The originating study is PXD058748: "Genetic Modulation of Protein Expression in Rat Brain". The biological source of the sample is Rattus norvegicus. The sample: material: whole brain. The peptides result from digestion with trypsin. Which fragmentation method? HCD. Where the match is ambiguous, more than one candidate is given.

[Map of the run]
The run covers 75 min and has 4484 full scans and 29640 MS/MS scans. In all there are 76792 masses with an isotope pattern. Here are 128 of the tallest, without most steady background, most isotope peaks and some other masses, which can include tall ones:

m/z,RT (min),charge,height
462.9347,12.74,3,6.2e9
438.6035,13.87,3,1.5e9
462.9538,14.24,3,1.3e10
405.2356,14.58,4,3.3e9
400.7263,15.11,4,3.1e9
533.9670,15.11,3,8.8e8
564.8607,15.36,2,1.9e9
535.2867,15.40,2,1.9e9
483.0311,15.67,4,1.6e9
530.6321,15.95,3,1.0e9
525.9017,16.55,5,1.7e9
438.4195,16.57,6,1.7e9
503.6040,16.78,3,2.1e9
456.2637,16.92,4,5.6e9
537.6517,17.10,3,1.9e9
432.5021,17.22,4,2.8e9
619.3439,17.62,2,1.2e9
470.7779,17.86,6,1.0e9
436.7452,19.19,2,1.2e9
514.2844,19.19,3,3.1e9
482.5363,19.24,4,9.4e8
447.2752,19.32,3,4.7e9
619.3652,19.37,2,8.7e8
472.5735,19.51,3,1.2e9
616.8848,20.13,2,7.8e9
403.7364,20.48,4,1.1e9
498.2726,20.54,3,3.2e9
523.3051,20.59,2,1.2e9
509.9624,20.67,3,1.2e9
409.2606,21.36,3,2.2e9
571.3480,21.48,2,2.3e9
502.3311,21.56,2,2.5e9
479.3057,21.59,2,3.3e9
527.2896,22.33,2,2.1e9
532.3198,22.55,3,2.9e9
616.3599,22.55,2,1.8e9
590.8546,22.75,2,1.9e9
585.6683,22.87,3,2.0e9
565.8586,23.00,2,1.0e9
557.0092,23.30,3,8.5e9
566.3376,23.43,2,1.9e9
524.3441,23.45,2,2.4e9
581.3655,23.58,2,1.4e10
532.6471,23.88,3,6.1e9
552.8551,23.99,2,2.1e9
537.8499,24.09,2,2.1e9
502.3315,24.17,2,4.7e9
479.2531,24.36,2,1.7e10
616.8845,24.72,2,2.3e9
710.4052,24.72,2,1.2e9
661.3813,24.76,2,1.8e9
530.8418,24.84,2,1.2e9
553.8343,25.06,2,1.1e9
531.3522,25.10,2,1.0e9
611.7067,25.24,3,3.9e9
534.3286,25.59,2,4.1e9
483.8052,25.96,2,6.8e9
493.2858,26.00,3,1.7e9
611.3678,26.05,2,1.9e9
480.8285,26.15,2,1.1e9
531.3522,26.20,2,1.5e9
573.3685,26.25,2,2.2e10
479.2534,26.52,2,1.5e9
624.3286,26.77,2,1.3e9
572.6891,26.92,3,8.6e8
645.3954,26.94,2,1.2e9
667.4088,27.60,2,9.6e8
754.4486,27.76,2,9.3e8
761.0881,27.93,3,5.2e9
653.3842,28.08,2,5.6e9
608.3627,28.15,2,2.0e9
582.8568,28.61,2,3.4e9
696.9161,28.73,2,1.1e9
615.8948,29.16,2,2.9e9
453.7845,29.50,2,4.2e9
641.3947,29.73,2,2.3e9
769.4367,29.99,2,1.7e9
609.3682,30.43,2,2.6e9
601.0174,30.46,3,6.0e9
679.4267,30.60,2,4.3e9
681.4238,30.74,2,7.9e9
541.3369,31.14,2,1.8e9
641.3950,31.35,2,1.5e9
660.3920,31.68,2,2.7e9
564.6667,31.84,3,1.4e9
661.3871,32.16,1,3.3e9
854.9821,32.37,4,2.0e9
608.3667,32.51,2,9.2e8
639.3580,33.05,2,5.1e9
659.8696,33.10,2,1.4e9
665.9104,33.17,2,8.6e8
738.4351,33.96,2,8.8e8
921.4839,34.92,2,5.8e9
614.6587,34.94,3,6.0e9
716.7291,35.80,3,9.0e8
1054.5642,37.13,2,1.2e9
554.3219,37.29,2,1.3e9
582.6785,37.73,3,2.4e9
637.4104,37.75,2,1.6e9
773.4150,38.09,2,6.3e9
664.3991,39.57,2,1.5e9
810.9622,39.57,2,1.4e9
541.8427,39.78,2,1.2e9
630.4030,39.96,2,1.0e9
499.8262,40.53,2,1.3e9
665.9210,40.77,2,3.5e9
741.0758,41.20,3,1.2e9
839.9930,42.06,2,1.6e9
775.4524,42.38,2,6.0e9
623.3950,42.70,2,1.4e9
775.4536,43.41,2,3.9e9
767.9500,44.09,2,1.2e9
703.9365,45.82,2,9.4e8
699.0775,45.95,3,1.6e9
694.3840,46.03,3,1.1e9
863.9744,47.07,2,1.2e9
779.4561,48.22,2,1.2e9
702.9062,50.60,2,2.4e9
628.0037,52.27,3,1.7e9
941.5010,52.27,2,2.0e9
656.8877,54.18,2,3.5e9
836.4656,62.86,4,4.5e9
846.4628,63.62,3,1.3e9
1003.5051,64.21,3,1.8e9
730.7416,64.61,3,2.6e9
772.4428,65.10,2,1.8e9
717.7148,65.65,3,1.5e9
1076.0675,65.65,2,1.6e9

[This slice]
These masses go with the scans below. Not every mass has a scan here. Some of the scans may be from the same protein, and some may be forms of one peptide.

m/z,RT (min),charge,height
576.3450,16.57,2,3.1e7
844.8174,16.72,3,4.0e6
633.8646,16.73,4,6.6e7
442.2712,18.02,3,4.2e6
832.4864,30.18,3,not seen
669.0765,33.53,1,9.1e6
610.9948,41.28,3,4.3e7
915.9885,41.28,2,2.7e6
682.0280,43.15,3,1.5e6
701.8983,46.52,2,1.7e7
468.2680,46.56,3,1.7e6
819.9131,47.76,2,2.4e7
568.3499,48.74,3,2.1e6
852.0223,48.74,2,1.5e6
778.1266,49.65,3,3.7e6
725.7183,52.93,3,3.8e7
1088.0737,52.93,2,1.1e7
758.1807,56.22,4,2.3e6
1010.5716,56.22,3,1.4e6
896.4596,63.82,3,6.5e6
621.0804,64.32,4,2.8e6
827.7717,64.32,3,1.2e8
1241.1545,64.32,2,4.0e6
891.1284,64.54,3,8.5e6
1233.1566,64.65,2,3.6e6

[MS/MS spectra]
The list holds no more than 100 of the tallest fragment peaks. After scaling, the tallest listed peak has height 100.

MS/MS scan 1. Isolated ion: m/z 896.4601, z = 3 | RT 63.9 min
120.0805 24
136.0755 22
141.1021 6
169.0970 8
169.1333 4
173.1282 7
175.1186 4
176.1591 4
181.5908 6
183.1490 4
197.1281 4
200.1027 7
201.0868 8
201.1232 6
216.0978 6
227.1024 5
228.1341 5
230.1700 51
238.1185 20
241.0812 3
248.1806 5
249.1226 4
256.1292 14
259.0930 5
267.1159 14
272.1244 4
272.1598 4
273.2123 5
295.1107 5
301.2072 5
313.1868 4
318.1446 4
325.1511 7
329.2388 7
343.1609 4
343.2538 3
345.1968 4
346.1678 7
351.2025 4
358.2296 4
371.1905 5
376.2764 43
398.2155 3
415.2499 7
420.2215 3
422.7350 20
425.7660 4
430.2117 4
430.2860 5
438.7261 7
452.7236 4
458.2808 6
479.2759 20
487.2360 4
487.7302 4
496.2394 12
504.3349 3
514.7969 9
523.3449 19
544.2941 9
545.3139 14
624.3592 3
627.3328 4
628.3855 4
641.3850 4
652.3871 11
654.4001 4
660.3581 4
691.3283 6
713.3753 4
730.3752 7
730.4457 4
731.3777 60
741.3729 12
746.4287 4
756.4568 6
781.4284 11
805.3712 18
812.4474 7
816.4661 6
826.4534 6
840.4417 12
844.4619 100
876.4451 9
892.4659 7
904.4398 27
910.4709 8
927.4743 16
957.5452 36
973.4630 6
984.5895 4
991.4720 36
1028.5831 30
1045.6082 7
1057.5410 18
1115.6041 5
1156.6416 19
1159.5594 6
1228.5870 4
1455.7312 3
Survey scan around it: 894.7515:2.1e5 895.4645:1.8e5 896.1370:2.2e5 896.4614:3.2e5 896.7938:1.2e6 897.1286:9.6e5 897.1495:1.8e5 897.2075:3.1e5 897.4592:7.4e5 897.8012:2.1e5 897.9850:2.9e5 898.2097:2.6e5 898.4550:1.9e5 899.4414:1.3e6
Call: [+229.1629]-ANEM[+15.9949]NVSPASLASLFEEEFK[+229.1629], 99%
Peaks accounted for: imm F (120.0805), whole tag (230.1700), int SPA-H2O (238.1185), int SPA (256.1292), int ASL (272.1598), a1 (273.2123), b1 (301.2072), int SPAS (343.1609), y1 (376.2764), b2 (415.2499), y2 (523.3449), b3 (544.2941), b4-CH4SO (627.3328), y3 (652.3871), b4 (691.3283), b5-CH4SO (741.3729), y4 (781.4284), b5 (805.3712), y13-NH3 2+ (840.4417), a6 (876.4451), y14 2+ (892.4659), b6 (904.4398), y5 (910.4709), b7-CH4SO (927.4743), b7-H2O (973.4630), b7 (991.4720), y6 (1057.5410), b9 (1159.5594), b10-H2O (1228.5870)

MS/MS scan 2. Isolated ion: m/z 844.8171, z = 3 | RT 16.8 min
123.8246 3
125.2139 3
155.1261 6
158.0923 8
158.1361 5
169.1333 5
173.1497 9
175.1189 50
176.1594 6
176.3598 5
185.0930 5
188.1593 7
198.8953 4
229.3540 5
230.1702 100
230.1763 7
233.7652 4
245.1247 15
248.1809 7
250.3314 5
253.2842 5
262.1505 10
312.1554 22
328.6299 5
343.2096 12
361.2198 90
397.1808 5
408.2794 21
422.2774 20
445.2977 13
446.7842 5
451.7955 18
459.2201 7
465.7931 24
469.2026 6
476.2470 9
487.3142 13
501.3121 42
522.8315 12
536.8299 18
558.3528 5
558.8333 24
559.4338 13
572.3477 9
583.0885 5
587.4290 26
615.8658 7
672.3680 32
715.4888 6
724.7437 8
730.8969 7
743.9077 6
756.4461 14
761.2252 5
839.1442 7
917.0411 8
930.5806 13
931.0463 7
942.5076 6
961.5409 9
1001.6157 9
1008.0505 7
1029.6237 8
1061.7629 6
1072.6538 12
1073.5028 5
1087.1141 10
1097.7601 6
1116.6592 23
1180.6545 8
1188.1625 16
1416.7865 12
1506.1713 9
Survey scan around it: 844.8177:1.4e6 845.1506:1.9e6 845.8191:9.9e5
Call: [+229.1629]-K[+229.1629]QQSAAASADSK[+229.1629]PVDVSR, 99%
Peaks accounted for: y1-NH3 (158.0923), y1 (175.1189), whole tag (230.1702), y2-NH3 (245.1247), y2 (262.1505), int PVD (312.1554), y3-H2O (343.2096), y3 (361.2198), b3 2+ (422.2774), int SK[+229.1629] (445.2977), y4-NH3 (459.2201), b4 2+ (465.7931), y4 (476.2470), b5 2+ (501.3121), b6 2+ (536.8299), y8 2+ (558.8333), a1 (559.4338), b7 2+ (572.3477), b1 (587.4290), b8 2+ (615.8658), y6 (672.3680), b2 (715.4888), y12 2+ (730.8969), precursor-NH3 3+ (839.1442), b4 (930.5806), b12 2+ (931.0463), b5 (1001.6157), y7 (1029.6237), b6 (1072.6538), y8 (1116.6592), b10 (1416.7865)

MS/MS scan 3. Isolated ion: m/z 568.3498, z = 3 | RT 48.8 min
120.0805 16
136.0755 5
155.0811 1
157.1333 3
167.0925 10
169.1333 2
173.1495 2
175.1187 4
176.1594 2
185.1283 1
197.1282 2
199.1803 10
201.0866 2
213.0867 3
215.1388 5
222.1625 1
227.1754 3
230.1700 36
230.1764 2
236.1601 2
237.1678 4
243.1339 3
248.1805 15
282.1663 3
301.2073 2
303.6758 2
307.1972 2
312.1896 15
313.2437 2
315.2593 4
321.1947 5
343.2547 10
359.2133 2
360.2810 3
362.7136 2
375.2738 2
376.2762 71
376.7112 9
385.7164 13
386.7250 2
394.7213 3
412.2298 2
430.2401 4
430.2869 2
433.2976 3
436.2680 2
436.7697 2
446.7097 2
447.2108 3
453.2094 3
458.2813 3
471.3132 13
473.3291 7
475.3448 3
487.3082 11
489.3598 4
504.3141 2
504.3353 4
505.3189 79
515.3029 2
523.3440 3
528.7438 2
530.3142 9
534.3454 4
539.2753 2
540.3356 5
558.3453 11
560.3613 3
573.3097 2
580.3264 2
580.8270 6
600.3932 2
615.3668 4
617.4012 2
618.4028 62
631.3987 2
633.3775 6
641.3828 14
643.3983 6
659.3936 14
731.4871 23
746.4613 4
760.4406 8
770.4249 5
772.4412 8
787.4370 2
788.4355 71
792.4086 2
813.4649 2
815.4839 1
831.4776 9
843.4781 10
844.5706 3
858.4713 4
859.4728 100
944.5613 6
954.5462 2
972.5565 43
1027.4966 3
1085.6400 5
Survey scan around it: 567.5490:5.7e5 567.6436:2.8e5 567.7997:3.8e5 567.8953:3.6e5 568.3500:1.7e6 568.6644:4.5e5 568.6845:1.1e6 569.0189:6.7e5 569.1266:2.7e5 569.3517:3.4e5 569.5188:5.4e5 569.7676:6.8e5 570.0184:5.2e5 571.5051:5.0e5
Call: [+229.1629]-LQSTEALLLEK[+229.1629], 99%
Peaks accounted for: int AL-CO (157.1333), int AL (185.1283), int LL-CO (199.1803), int EA (201.0866), int LE-CO (215.1388), int LL (227.1754), whole tag (230.1700), int LE (243.1339), a1 (315.2593), b1 (343.2547), y1 (376.2762), b2 (471.3132), y2-H2O (487.3082), y2 (505.3189), b3-H2O (540.3356), b3 (558.3453), y3-H2O (600.3932), y3 (618.4028), a4 (631.3987), b4-H2O (641.3828), b4 (659.3936), y4 (731.4871), a5 (760.4406), b5-H2O (770.4249), b5 (788.4355), a6 (831.4776), y5 (844.5706), b6 (859.4728), a7 (944.5613), b7-H2O (954.5462), b7 (972.5565), b8 (1085.6400)

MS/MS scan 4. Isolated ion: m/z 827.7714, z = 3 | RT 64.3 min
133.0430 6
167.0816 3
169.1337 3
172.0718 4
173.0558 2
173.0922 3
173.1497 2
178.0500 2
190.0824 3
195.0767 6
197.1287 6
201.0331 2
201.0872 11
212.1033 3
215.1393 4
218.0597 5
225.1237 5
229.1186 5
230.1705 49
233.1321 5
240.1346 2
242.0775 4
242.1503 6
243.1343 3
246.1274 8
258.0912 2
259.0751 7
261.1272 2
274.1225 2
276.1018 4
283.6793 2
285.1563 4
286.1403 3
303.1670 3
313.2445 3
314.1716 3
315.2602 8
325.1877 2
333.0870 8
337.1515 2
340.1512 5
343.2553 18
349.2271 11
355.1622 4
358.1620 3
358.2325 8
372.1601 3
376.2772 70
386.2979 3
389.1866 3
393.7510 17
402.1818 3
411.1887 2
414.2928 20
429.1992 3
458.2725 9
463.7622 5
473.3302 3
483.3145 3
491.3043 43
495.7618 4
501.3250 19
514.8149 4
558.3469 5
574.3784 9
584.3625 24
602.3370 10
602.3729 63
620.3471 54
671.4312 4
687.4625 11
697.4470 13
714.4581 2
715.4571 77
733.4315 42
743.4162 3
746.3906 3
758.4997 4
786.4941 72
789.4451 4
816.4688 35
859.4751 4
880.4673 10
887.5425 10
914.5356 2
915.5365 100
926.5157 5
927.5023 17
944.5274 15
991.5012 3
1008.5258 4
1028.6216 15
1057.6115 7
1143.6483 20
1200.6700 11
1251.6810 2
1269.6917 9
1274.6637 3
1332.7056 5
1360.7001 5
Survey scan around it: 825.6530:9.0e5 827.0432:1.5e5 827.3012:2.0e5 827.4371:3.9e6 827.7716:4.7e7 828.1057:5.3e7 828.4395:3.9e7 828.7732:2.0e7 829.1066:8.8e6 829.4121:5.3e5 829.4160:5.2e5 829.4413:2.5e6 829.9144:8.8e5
Call: [+229.1629]-LASTLAELDGC[+57.0215]LQM[+15.9949]LEDK[+229.1629], 99%
Peaks accounted for: imm C(cam) (133.0430), int DG (173.0558), int AE-CO (173.0922), int TL-H2O (197.1287), int AE (201.0872), int TL (215.1393), int GC[+57.0215] (218.0597), int EL-H2O (225.1237), int LD (229.1186), whole tag (230.1705), int M[+15.9949]L-CO (233.1321), int LQ (242.1503), int EL (243.1343), int C[+57.0215]L-CO (246.1274), int M[+15.9949]L (261.1272), int C[+57.0215]L (274.1225), int QM[+15.9949] (276.1018), int LDG (286.1403), int LAE (314.1716), a1 (315.2602), int DGC[+57.0215] (333.0870), int ELD-H2O (340.1512), b1 (343.2553), int ELD (358.1620), y1 (376.2772), a2 (386.2979), int LQM[+15.9949] (389.1866), int C[+57.0215]LQ (402.1818), b2 (414.2928), int AELD (429.1992), a3 (473.3302), b3-H2O (483.3145), y2 (491.3043), y6-H2O 2+ (495.7618), b3 (501.3250), a4 (574.3784), b4-H2O (584.3625), y3-H2O (602.3370), b4 (602.3729), y3 (620.3471), a5 (687.4625), b5-H2O (697.4470), b5 (715.4571), y4 (733.4315), a6 (758.4997), b6 (786.4941), y5-CH4SO (816.4688), y5 (880.4673), a7 (887.5425), b7 (915.5365), y6-CH4SO (944.5274), y6-NH3 (991.5012), y6 (1008.5258), b8 (1028.6216), y7-CH4SO (1057.6115), b9 (1143.6483), b10 (1200.6700), y9-CH4SO (1274.6637), a11 (1332.7056), b11 (1360.7001)

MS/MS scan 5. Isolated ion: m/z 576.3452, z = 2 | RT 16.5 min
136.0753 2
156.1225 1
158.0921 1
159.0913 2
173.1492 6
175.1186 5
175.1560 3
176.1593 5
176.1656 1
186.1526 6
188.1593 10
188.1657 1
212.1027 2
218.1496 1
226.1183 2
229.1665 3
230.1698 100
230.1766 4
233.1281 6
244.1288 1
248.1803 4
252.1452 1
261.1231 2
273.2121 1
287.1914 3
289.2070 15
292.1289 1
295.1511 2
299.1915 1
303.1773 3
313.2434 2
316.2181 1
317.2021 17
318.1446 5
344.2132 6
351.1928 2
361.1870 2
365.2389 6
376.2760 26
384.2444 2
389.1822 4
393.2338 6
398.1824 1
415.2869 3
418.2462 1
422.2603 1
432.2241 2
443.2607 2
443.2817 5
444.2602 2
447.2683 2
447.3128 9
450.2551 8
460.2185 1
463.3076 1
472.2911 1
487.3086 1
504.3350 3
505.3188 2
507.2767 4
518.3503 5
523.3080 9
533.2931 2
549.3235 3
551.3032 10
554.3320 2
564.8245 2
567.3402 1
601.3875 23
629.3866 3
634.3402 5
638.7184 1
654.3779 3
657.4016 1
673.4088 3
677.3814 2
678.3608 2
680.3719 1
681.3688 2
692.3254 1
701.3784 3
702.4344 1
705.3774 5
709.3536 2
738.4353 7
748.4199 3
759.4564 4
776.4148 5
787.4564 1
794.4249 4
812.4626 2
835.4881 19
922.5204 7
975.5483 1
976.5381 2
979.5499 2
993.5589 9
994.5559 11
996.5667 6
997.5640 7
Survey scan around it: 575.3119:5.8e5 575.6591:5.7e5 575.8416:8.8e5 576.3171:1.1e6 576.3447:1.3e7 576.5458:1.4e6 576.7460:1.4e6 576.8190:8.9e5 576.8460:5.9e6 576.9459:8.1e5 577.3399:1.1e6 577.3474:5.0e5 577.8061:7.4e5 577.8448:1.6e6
Call: [+229.1629]-SPYGAAK[+229.1629], 95%
Peaks accounted for: imm Y (136.0753), whole tag (230.1698), a1 (289.2070), int YGA (292.1289), b1 (317.2021), int PYG (318.1446), y1 (376.2760), int PYGA (389.1822), y6 2+ (418.2462), y2 (447.3128), int PYGAA (460.2185), y3 (518.3503), a3 (549.3235), precursor-H2O 2+ (567.3402), b4 (634.3402), a5 (677.3814), b5 (705.3774), y5 (738.4353), a6 (748.4199), b6 (776.4148), y6 (835.4881)

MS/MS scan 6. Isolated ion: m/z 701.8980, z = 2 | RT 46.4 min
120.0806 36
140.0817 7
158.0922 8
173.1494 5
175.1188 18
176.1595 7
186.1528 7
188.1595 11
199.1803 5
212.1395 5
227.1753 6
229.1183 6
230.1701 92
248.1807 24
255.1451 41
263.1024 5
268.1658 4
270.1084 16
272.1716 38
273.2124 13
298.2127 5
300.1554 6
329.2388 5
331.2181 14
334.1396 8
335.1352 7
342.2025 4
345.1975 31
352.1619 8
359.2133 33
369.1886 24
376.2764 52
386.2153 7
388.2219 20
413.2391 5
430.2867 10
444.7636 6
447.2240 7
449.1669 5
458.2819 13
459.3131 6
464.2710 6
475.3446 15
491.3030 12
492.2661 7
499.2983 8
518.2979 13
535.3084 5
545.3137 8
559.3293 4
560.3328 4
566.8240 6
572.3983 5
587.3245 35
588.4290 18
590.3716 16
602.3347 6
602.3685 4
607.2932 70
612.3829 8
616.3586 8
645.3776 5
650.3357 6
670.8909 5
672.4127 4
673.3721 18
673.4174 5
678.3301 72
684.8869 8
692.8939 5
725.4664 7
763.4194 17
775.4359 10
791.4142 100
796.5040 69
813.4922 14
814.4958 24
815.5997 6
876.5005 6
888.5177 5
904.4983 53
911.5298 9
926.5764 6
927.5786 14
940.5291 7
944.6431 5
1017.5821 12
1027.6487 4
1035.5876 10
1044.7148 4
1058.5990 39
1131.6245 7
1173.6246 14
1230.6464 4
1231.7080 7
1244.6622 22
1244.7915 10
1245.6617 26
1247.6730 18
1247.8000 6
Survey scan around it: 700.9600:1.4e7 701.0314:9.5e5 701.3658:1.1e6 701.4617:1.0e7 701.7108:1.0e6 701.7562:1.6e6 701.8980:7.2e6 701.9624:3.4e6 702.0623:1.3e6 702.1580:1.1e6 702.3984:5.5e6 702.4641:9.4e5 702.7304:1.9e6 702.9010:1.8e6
Call: [+229.1629]-DFDALLINPR, 99%
Peaks accounted for: imm F (120.0806), y1-NH3 (158.0922), y1 (175.1188), int LL-CO (199.1803), int LL (227.1753), whole tag (230.1701), y2-NH3 (255.1451), int FD (263.1024), y2 (272.1716), int ALL (298.2127), int DAL (300.1554), int FDA (334.1396), b1 (345.1975), y3-NH3 (369.1886), y3 (386.2153), int DALL (413.2391), int FDAL (447.2240), a2 (464.2710), b2 (492.2661), y4 (499.2983), b3 (607.2932), y5 (612.3829), a4 (650.3357), b4 (678.3301), precursor-H2O 2+ (692.8939), y6 (725.4664), a5 (763.4194), b5 (791.4142), y7 (796.5040), a6 (876.5005), b6 (904.4983), y8 (911.5298), b7 (1017.5821), y9 (1058.5990), b8 (1131.6245)

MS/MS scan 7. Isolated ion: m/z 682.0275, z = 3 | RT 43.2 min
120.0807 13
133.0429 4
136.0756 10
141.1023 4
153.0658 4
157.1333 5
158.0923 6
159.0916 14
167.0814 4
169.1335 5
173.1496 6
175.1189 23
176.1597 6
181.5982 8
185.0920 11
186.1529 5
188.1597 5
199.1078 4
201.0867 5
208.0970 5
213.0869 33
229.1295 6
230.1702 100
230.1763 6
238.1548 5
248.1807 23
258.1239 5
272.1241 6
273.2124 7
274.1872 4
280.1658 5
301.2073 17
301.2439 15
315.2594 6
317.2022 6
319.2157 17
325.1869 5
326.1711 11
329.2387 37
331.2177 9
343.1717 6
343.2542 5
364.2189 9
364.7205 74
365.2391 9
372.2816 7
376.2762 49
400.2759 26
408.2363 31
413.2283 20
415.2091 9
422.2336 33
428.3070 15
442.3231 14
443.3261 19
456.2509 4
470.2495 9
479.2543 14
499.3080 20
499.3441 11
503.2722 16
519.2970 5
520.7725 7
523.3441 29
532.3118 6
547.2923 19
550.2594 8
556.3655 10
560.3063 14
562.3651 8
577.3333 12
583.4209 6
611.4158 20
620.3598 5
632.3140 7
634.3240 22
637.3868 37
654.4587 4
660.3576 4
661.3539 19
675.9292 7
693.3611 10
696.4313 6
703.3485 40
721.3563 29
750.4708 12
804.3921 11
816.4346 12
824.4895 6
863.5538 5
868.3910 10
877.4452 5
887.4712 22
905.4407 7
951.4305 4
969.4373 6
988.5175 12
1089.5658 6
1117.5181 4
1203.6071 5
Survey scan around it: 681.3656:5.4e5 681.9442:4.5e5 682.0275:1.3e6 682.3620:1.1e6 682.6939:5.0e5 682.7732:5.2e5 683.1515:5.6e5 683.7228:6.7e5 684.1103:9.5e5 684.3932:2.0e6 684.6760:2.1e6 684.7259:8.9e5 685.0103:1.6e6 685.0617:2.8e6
Call: [+229.1629]-STESSM[+15.9949]TPDLLNFK[+229.1629], 99%
Peaks accounted for: imm F (120.0807), whole tag (230.1702), b1 (317.2022), int PDL (326.1711), y1 (376.2762), a3 (519.2970), y2 (523.3441), b3 (547.2923), y3-NH3 (620.3598), b4 (634.3240), y3 (637.3868), a5 (693.3611), b5-H2O (703.3485), b5 (721.3563), y4 (750.4708), b6-CH4SO (804.3921), y5 (863.5538), b6 (868.3910), b7-CH4SO (905.4407), b7-H2O (951.4305), b7 (969.4373), b9-CH4SO (1117.5181)

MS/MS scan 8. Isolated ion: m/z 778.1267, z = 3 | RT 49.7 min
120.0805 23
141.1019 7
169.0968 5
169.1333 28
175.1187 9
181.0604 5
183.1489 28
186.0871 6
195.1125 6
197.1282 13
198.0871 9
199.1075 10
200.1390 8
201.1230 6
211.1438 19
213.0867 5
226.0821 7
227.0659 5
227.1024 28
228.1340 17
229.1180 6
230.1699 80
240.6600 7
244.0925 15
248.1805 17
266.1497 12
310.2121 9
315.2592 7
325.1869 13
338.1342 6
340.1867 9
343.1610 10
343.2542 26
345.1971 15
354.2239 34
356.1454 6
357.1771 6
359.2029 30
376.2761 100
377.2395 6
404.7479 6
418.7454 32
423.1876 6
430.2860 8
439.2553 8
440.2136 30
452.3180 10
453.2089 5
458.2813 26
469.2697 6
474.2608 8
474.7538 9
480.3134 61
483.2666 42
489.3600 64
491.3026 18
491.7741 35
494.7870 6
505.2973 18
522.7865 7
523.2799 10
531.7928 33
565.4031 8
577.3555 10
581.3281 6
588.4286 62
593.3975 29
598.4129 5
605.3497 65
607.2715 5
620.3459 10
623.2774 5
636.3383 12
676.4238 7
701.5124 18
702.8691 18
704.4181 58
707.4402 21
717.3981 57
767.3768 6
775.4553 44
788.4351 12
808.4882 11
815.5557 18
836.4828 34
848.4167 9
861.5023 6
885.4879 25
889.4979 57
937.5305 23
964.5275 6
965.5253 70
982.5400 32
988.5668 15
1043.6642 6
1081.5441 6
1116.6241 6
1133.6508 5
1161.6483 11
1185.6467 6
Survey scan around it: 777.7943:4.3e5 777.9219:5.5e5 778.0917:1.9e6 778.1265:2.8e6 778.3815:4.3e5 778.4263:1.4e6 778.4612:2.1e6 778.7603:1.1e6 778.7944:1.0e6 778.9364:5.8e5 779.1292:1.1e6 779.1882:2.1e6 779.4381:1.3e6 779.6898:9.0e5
Call: [+229.1629]-LHLNEEPVQDLNIVLK[+229.1629], 99%
Peaks accounted for: int PV-CO (169.1333), int PV (197.1282), int EP-CO (199.1075), int LN-CO (200.1390), int DL-CO (201.1230), int NE-H2O (226.0821), int EP (227.1024), int LN (228.1340), int DL (229.1180), whole tag (230.1699), b2 2+ (240.6600), int NE (244.0925), a1 (315.2592), int PVQ (325.1869), int EEP-H2O (338.1342), int VQD (343.1610), b1 (343.2542), b4 2+ (354.2239), int EEP (356.1454), int LNE (357.1771), y1 (376.2761), b5 2+ (418.7454), int PVQD (440.2136), a2 (452.3180), b6-H2O 2+ (474.2608), b6-NH3 2+ (474.7538), b2 (480.3134), b6 2+ (483.2666), y2 (489.3600), b7-H2O 2+ (522.7865), b7-NH3 2+ (523.2799), b7 2+ (531.7928), a3 (565.4031), y8-H2O 2+ (577.3555), b8 2+ (581.3281), y3 (588.4286), b3 (593.3975), y4 (701.5124), b10 2+ (702.8691), b4 (707.4402), a5 (808.4882), y5 (815.5557), b5 (836.4828), a6 (937.5305), b6 (965.5253), y7 (1043.6642), a8 (1133.6508), b8 (1161.6483)
Probably co-isolated: [+229.1629]-DLFVANVQSFPPAPEDK[+229.1629] [z=3] - b2 (458.2813), y2 (491.3026), b3 (605.3497), y3 (620.3459), b4 (704.4181), y4 (717.3981), b5 (775.4553), y5 (788.4351), y6 (885.4879), b6 (889.4979), y7 (982.5400), b7 (988.5668), b8 (1116.6241)

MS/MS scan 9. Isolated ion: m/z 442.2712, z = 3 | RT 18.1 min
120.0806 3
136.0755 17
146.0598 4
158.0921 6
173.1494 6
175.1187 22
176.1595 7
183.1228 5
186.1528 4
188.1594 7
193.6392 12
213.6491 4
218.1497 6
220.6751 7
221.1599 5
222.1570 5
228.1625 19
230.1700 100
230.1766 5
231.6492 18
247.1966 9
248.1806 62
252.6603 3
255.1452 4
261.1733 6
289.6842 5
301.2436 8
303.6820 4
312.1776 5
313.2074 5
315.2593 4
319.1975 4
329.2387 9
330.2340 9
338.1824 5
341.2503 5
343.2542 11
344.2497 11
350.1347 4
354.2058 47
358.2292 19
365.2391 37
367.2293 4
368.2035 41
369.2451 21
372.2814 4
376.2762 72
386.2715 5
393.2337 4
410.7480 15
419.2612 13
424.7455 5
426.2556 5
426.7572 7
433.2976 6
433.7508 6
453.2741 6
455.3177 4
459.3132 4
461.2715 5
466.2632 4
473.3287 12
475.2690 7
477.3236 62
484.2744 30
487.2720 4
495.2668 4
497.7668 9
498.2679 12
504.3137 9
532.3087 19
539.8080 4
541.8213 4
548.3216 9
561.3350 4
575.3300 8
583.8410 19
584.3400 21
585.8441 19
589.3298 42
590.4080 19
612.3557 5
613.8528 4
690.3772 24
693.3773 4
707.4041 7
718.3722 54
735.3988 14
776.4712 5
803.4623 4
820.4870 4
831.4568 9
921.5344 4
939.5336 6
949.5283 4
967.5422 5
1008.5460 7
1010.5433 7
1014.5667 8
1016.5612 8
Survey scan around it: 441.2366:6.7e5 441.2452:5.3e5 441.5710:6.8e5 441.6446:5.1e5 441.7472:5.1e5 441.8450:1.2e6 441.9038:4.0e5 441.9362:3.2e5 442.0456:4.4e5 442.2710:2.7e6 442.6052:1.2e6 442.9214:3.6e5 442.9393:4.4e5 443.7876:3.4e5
Call: [+229.1629]-RYGELTK[+229.1629], 99%
Peaks accounted for: imm Y (136.0755), b1 2+ (193.6392), whole tag (230.1700), b3 2+ (303.6820), int YGE (350.1347), b4 2+ (368.2035), y1 (376.2762), b1 (386.2715), b5 2+ (424.7455), y2-H2O (459.3132), b6-H2O 2+ (466.2632), b6 2+ (475.2690), y2 (477.3236), b2-NH3 (532.3087), b3-NH3 (589.3298), y3 (590.4080), a4 (707.4041), b4-NH3 (718.3722), b4 (735.3988), y5 (776.4712), b5-NH3 (831.4568), a6 (921.5344), y6 (939.5336), b6 (949.5283)

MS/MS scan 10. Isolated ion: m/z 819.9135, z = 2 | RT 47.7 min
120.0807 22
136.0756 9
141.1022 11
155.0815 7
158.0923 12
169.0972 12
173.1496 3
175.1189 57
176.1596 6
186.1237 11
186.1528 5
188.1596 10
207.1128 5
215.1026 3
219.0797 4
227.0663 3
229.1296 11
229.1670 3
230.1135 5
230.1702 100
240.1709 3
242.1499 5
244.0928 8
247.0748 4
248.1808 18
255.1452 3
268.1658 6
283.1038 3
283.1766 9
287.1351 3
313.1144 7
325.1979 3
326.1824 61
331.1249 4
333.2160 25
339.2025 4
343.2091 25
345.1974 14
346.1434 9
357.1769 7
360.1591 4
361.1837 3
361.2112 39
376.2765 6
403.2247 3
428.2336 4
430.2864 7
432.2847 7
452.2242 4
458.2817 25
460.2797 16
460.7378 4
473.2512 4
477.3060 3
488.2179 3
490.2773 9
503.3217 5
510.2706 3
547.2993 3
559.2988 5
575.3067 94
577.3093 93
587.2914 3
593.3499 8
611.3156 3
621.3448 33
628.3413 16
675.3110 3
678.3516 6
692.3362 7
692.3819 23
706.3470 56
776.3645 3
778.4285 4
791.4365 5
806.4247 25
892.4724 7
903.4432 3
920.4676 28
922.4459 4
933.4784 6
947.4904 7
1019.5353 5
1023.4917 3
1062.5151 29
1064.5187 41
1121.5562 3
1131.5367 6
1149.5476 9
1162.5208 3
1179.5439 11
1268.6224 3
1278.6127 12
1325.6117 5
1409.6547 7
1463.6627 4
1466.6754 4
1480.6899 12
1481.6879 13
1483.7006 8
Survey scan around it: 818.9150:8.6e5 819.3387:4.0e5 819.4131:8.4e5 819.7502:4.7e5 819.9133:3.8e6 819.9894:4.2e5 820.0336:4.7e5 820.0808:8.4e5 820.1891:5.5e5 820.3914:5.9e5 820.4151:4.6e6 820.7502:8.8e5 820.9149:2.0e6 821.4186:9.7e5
Call: [+229.1629]-MVDMLQDSFPAR, 99%
Peaks accounted for: imm F (120.0807), int PA-CO (141.1022), y1-NH3 (158.0923), int PA (169.0972), y1 (175.1189), int VD (215.1026), int DM-CO (219.0797), y2-NH3 (229.1296), whole tag (230.1702), int LQ (242.1499), int QD (244.0928), int DM (247.0748), int QDS-H2O (313.1144), y3-H2O (325.1979), y3-NH3 (326.1824), int QDS (331.1249), a1 (333.2160), y3 (343.2091), int VDM (346.1434), int LQD (357.1769), int DML (360.1591), b1 (361.2112), a2 (432.2847), b2 (460.2797), y4-NH3 (473.2512), int DMLQ (488.2179), y4 (490.2773), y5-H2O (559.2988), b3 (575.3067), y5 (577.3093), y6-NH3 (675.3110), a4 (678.3516), y6 (692.3362), b4 (706.3470), y8 (933.4784), b6 (947.4904), b7 (1062.5151), y9 (1064.5187), a8 (1121.5562), b8-H2O (1131.5367), b8 (1149.5476), y10-NH3 (1162.5208), y10 (1179.5439), y11 (1278.6127)

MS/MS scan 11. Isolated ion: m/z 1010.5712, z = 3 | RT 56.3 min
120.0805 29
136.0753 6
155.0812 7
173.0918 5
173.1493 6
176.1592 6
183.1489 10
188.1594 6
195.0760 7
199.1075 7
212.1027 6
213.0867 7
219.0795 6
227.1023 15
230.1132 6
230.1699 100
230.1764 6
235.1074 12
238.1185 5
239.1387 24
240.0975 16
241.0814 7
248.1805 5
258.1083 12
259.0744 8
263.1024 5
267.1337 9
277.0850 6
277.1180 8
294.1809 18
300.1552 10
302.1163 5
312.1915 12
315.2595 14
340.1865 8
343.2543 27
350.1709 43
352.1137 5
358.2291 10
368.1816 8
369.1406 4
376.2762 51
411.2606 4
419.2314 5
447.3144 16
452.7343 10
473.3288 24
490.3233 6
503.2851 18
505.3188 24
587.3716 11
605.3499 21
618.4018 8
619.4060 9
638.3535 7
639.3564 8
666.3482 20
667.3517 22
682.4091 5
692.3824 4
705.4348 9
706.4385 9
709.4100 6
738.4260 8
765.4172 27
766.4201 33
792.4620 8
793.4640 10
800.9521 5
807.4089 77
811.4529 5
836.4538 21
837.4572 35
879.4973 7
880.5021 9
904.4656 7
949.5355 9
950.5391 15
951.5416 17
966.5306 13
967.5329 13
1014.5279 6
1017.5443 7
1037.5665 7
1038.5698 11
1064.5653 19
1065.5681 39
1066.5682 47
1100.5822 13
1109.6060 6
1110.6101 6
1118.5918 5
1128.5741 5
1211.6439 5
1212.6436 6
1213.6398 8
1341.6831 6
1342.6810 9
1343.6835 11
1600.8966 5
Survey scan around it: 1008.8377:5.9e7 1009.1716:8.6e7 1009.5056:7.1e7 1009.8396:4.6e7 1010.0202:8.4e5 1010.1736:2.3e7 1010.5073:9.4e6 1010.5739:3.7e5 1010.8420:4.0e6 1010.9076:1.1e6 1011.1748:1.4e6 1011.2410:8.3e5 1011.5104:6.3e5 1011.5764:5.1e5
Call: [+229.1629]-LFDSDPITVVLPEEVSK[+229.1629]DNPK[+229.1629], 99%
Peaks accounted for: imm F (120.0805), whole tag (230.1699), int PIT-H2O (294.1809), int PIT (312.1915), a1 (315.2595), int LPE (340.1865), b1 (343.2543), y1 (376.2762), int PITV (411.2606), y2 (473.3288), b2 (490.3233), y3 (587.3716), b3 (605.3499), b4 (692.3824), y10 2+ (800.9521), b5 (807.4089), b6 (904.4656), b7 (1017.5443), b8-H2O (1100.5822), b8 (1118.5918), y10 (1600.8966)

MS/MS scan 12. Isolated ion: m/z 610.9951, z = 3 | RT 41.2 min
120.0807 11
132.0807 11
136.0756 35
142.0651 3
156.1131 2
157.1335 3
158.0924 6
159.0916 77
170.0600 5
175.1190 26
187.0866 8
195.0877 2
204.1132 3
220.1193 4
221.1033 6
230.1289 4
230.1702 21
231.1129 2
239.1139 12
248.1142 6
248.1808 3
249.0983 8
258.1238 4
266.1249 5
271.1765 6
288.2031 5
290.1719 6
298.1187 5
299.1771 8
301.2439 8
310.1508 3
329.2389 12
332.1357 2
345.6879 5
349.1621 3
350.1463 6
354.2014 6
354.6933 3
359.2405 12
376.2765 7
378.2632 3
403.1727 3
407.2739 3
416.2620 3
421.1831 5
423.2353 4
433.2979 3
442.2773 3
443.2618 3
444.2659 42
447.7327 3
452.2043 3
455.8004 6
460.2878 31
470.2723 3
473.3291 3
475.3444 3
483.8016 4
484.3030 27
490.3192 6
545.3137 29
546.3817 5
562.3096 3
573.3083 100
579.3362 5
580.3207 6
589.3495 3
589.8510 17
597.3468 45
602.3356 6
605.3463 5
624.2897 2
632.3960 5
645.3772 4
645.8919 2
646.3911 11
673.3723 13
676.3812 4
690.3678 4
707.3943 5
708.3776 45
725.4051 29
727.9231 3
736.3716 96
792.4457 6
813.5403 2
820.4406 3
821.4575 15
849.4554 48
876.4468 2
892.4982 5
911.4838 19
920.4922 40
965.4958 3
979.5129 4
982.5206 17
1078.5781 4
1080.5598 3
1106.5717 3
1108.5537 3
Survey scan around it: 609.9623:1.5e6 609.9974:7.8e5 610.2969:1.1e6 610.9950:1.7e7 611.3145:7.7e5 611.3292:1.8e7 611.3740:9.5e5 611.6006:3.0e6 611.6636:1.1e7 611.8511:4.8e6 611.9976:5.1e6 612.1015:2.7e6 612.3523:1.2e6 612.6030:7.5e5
Call: [+229.1629]-VDEYLAWQHTALR, 99%
Peaks accounted for: imm Y (136.0756), y1-NH3 (158.0924), imm W (159.0916), y1 (175.1190), int HT-H2O (221.1033), int AW-CO (230.1289), whole tag (230.1702), int HT (239.1139), int AW (258.1238), int QH (266.1249), y2-NH3 (271.1765), y2 (288.2031), y5-H2O 2+ (290.1719), y5 2+ (299.1771), a1 (301.2439), int HTA (310.1508), b1 (329.2389), y6-H2O 2+ (354.2014), y6-NH3 2+ (354.6933), y3 (359.2405), int HTAL (423.2353), y4-H2O (442.2773), y4-NH3 (443.2618), b2 (444.2659), y7-NH3 2+ (447.7327), int WQH (452.2043), y4 (460.2878), a3 (545.3137), b3 (573.3083), y5-H2O (579.3362), y5-NH3 (580.3207), y5 (597.3468), y6-H2O (707.3943), y6-NH3 (708.3776), y6 (725.4051), b4 (736.3716), a5 (821.4575), b5 (849.4554), a6 (892.4982), y7 (911.4838), b6 (920.4922), y8-NH3 (965.4958), y8 (982.5206), y9-NH3 (1078.5781), b7 (1106.5717)

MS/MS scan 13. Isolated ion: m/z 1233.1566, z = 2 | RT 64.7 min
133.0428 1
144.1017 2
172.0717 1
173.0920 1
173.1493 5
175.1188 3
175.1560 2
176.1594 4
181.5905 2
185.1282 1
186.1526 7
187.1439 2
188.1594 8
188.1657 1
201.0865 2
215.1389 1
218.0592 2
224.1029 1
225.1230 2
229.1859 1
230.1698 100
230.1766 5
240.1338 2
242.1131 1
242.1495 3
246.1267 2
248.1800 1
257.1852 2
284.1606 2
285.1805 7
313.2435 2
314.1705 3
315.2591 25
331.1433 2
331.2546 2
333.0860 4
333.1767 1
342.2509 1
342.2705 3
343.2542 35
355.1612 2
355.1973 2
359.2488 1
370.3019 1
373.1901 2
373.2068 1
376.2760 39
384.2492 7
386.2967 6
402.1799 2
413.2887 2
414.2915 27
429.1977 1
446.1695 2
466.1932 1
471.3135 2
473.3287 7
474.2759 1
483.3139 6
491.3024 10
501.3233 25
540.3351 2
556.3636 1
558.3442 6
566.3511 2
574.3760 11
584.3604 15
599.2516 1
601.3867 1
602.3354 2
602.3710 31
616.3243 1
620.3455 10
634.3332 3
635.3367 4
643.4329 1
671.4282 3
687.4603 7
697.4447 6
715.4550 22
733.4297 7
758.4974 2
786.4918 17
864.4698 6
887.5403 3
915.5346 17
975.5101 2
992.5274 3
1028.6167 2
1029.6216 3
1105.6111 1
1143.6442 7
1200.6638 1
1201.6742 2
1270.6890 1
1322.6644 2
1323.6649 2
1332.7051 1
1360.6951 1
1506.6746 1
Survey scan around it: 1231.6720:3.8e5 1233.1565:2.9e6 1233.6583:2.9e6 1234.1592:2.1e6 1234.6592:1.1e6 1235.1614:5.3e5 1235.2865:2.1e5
Against scan 4, the neutral mass is about 15.99 Da lighter. The peaks in common include that scan's b8, b9, b10, b11, y1, y2, y3 and y4. Moved by the same mass: scan 4's y5 to 864.4698, y6 to 992.5274.
Call: [+229.1629]-LASTLAELDGC[+57.0215]LQMLEDK[+229.1629], 99%
Peaks accounted for: imm C(cam) (133.0428), int AE-CO (173.0920), int LA (185.1282), int TL-CO (187.1439), int AE (201.0865), int TL (215.1389), int GC[+57.0215] (218.0592), whole tag (230.1698), int LQ (242.1495), int LAE (314.1705), a1 (315.2591), int GC[+57.0215]L (331.1433), int DGC[+57.0215] (333.0860), b1 (343.2542), y1-NH3 (359.2488), int LQM (373.1901), int ASTL (373.2068), y1 (376.2760), a2 (386.2967), int C[+57.0215]LQ (402.1799), b2 (414.2915), int AELD (429.1977), int LDGC[+57.0215] (446.1695), a3 (473.3287), y2-NH3 (474.2759), b3-H2O (483.3139), y2 (491.3024), b3 (501.3233), a4 (574.3760), b4-H2O (584.3604), y3-H2O (602.3354), b4 (602.3710), y3 (620.3455), a5 (687.4603), b5-H2O (697.4447), b5 (715.4550), y4 (733.4297), a6 (758.4974), b6 (786.4918), y5 (864.4698), a7 (887.5403), b7 (915.5346), y6-NH3 (975.5101), y6 (992.5274), b8 (1028.6167), b8 13C (1029.6216), y7 (1105.6111), b9 (1143.6442), b10 (1200.6638), y9 (1322.6644), y9 13C (1323.6649), a11 (1332.7051), b11 (1360.6951)

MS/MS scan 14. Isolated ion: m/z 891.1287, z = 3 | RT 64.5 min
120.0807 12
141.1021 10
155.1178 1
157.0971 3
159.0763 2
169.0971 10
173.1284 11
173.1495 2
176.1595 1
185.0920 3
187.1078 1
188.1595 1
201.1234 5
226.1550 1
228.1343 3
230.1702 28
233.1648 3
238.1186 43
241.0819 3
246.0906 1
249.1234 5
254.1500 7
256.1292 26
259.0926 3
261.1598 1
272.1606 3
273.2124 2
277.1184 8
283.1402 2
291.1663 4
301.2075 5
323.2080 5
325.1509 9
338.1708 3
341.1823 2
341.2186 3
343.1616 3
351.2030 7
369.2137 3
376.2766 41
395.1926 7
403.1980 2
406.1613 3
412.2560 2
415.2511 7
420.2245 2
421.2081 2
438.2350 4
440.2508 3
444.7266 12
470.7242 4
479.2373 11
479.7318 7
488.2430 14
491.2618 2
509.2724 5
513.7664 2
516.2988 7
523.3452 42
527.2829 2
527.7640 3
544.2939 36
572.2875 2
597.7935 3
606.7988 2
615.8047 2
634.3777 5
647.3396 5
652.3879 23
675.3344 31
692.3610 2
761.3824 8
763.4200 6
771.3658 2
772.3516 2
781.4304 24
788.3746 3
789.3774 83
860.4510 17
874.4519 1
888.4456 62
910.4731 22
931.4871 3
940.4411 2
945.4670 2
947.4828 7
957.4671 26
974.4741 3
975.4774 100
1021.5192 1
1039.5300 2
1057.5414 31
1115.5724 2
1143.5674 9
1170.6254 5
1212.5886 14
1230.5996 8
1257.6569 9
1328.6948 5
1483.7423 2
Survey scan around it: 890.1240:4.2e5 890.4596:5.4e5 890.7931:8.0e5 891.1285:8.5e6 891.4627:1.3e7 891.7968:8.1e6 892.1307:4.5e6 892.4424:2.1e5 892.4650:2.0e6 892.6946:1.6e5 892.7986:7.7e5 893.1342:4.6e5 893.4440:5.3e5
Compared with scan 1, the neutral mass is about 15.99 Da lighter. Shared peaks include scan 1's b2, b3, y1, y2, y3, y4, y5 and y6. Shifted by that mass: scan 1's b4 to 675.3344, b5 to 789.3774, b6 to 888.4456, b7 to 975.4774, b9 to 1143.5674.
Call: [+229.1629]-ANEMNVSPASLASLFEEEFK[+229.1629], 99%
Peaks accounted for: imm F (120.0807), int PA-CO (141.1021), int SP-CO (157.0971), int AS (159.0763), int PA (169.0971), int SL-CO (173.1284), int SP (185.0920), int VS (187.1078), int SL (201.1234), whole tag (230.1702), int LF-CO (233.1648), int SPA-H2O (238.1186), int EE-H2O (241.0819), int MN (246.0906), int FE-CO (249.1234), int ASL-H2O (254.1500), int SPA (256.1292), int EE (259.0926), int LF (261.1598), int ASL (272.1606), a1 (273.2124), int FE (277.1184), b1 (301.2075), int SPAS (343.1616), int PASL (369.2137), y1 (376.2766), int FEE (406.1613), b2 (415.2511), int PASLA (440.2508), a3 (516.2988), y2 (523.3452), int PASLAS (527.2829), b3 (544.2939), y3-H2O (634.3777), a4 (647.3396), y3 (652.3879), b4 (675.3344), a5 (761.3824), y4-H2O (763.4200), b5-H2O (771.3658), b5-NH3 (772.3516), y4 (781.4304), b5 (789.3774), a6 (860.4510), b6 (888.4456), y5 (910.4731), a7 (947.4828), b7-H2O (957.4671), b7 (975.4774), y6-H2O (1039.5300), y6 (1057.5414), a9 (1115.5724), b9 (1143.5674), y7 (1170.6254), b10-H2O (1212.5886), b10 (1230.5996), y8 (1257.6569), y9 (1328.6948), b13-H2O (1483.7423)

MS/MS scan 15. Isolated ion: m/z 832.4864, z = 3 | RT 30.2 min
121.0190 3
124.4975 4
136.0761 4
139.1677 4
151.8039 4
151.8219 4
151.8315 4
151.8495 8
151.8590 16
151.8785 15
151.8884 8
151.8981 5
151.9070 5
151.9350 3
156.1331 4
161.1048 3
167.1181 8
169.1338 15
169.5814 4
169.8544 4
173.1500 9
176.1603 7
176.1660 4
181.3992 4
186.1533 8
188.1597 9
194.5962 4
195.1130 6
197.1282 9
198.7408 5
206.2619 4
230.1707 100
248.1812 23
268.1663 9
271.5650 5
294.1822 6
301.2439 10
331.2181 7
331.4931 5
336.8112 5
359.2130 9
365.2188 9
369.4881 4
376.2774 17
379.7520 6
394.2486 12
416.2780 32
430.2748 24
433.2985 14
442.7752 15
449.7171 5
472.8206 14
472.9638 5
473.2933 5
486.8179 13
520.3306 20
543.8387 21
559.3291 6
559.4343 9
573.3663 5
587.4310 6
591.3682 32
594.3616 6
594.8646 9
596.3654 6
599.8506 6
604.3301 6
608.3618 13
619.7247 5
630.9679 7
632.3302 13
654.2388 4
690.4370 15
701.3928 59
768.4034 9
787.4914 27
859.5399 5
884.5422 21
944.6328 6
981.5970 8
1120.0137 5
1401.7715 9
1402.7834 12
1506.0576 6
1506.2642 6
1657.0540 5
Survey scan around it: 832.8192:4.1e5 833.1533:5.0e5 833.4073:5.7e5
Call: [+229.1629]-K[+229.1629]GNTINEADIPPPVASGK[+229.1629], 99%
Peaks accounted for: int PP-CO (167.1181), int PV-CO (169.1338), int PP (195.1130), int PV (197.1282), whole tag (230.1707), int PVA (268.1663), int PPV (294.1822), int PPVA (365.2188), y1 (376.2774), b3 2+ (379.7520), y6 2+ (394.2486), b4 2+ (430.2748), y2 (433.2985), y7 2+ (442.7752), b5 2+ (486.8179), y3 (520.3306), b6 2+ (543.8387), a1 (559.4343), b1 (587.4310), y4 (591.3682), b7-NH3 2+ (599.8506), b7 2+ (608.3618), y5 (690.4370), b9 2+ (701.3928), y6 (787.4914), b4 (859.5399), y7 (884.5422), y8 (981.5970), b9 (1401.7715), b9 13C (1402.7834)

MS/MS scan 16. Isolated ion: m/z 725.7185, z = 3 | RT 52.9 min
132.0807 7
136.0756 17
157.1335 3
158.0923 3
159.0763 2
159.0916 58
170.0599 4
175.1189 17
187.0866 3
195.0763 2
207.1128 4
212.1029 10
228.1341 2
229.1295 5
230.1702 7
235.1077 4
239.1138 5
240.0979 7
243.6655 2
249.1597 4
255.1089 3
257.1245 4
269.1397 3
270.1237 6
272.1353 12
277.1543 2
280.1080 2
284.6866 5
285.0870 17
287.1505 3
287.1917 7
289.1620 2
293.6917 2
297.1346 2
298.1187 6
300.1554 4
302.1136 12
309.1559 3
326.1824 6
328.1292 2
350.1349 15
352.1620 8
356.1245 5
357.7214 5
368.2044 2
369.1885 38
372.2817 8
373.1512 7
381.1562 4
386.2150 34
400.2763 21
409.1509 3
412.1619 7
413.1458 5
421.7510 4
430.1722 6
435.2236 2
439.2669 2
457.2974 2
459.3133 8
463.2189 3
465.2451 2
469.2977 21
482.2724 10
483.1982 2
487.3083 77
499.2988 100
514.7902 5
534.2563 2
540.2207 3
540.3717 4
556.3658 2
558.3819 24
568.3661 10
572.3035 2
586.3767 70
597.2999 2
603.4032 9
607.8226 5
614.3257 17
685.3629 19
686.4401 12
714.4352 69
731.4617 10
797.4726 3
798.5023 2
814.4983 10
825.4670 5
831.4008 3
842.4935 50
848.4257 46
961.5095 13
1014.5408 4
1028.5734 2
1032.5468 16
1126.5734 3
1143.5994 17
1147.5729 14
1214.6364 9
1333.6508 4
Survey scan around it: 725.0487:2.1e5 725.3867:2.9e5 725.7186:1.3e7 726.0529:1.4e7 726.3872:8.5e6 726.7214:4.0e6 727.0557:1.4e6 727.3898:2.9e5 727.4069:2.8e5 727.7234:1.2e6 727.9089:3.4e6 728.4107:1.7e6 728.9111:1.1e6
Call: [+229.1629]-GLSVQQWDAIYADLPNR, 99%
Peaks accounted for: imm Y (136.0756), y1-NH3 (158.0923), imm W (159.0916), y1 (175.1189), int YA-CO (207.1128), int PN (212.1029), int VQ (228.1341), int QQ-CO (229.1295), whole tag (230.1702), int YA (235.1077), int IY-CO (249.1597), int QQ (257.1245), y2-NH3 (272.1353), int IY (277.1543), b1 (287.1917), y2 (289.1620), int DAI (300.1554), int WD (302.1136), int YAD (350.1349), y3-H2O (368.2044), y3-NH3 (369.1885), a2 (372.2817), int WDA (373.1512), y3 (386.2150), b2 (400.2763), int QWD (430.1722), a3 (459.3133), int DAIY (463.2189), b3-H2O (469.2977), y4-NH3 (482.2724), b3 (487.3083), y4 (499.2988), a4 (558.3819), b4-H2O (568.3661), b4 (586.3767), y5-NH3 (597.2999), y5 (614.3257), y6 (685.3629), a5 (686.4401), b5 (714.4352), a6 (814.4983), b6-NH3 (825.4670), y7-NH3 (831.4008), b6 (842.4935), y7 (848.4257), y8 (961.5095), y9-H2O (1014.5408), b7 (1028.5734), y9 (1032.5468), b8-NH3 (1126.5734), b8 (1143.5994), y10 (1147.5729), b9 (1214.6364), y11 (1333.6508)

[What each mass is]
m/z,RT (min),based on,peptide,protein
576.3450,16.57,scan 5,[+229.1629]-SPYGAAK[+229.1629],Gmds
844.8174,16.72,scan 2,[+229.1629]-K[+229.1629]QQSAAASADSK[+229.1629]PVDVSR,Aimp1
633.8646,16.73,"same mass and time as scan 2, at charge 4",[+229.1629]-K[+229.1629]QQSAAASADSK[+229.1629]PVDVSR,Aimp1
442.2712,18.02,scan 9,[+229.1629]-RYGELTK[+229.1629],Cc2d1a
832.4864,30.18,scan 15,[+229.1629]-K[+229.1629]GNTINEADIPPPVASGK[+229.1629],Cc2d1a
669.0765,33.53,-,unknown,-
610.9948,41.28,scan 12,[+229.1629]-VDEYLAWQHTALR,Gstt3
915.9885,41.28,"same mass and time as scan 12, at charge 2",[+229.1629]-VDEYLAWQHTALR,Gstt3
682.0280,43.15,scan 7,[+229.1629]-STESSM[+15.9949]TPDLLNFK[+229.1629],Mprip
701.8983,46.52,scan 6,[+229.1629]-DFDALLINPR,Gda
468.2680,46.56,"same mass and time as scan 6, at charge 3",[+229.1629]-DFDALLINPR,Gda
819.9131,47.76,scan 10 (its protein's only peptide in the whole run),[+229.1629]-MVDMLQDSFPAR,Rlbp1 (rests on one peptide)
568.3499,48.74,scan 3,[+229.1629]-LQSTEALLLEK[+229.1629],Mprip
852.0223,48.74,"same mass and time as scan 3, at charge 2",[+229.1629]-LQSTEALLLEK[+229.1629],Mprip
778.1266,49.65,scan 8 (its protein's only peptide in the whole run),[+229.1629]-LHLNEEPVQDLNIVLK[+229.1629],Rpusd2 (rests on one peptide)
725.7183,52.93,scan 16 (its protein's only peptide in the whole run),[+229.1629]-GLSVQQWDAIYADLPNR,Pgm3 (rests on one peptide)
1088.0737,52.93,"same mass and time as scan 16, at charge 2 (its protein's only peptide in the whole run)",[+229.1629]-GLSVQQWDAIYADLPNR,Pgm3 (rests on one peptide)
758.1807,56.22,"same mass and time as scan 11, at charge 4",[+229.1629]-LFDSDPITVVLPEEVSK[+229.1629]DNPK[+229.1629],Clu
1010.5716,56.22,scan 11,[+229.1629]-LFDSDPITVVLPEEVSK[+229.1629]DNPK[+229.1629],Clu
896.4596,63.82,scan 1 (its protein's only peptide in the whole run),[+229.1629]-ANEM[+15.9949]NVSPASLASLFEEEFK[+229.1629],Cars2 (rests on one peptide)
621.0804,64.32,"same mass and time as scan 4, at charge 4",[+229.1629]-LASTLAELDGC[+57.0215]LQM[+15.9949]LEDK[+229.1629],Gstt3
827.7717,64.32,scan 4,[+229.1629]-LASTLAELDGC[+57.0215]LQM[+15.9949]LEDK[+229.1629],Gstt3
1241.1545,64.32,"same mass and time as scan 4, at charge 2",[+229.1629]-LASTLAELDGC[+57.0215]LQM[+15.9949]LEDK[+229.1629],Gstt3
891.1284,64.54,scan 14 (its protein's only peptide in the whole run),[+229.1629]-ANEMNVSPASLASLFEEEFK[+229.1629],Cars2 (rests on one peptide)
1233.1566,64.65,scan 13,[+229.1629]-LASTLAELDGC[+57.0215]LQMLEDK[+229.1629],Gstt3

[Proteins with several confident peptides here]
- Scans 3 and 7: 2 peptides of Myosin phosphatase Rho interacting protein (Mprip, A0A0G2JUR5). These scans cover residues 499-512 and 963-973 of its 2428 residues.
- Scans 4, 12 and 13: 2 peptides of glutathione transferase (Gstt3, A0A8I6GKZ0). These scans cover residues 152-164 and 190-207 of its 298 residues.
- Scans 9 and 15: 2 peptides of Coiled-coil and C2 domain-containing protein 1A (Cc2d1a, Q66HA5). These scans cover residues 180-197 and 566-572 of its 941 residues.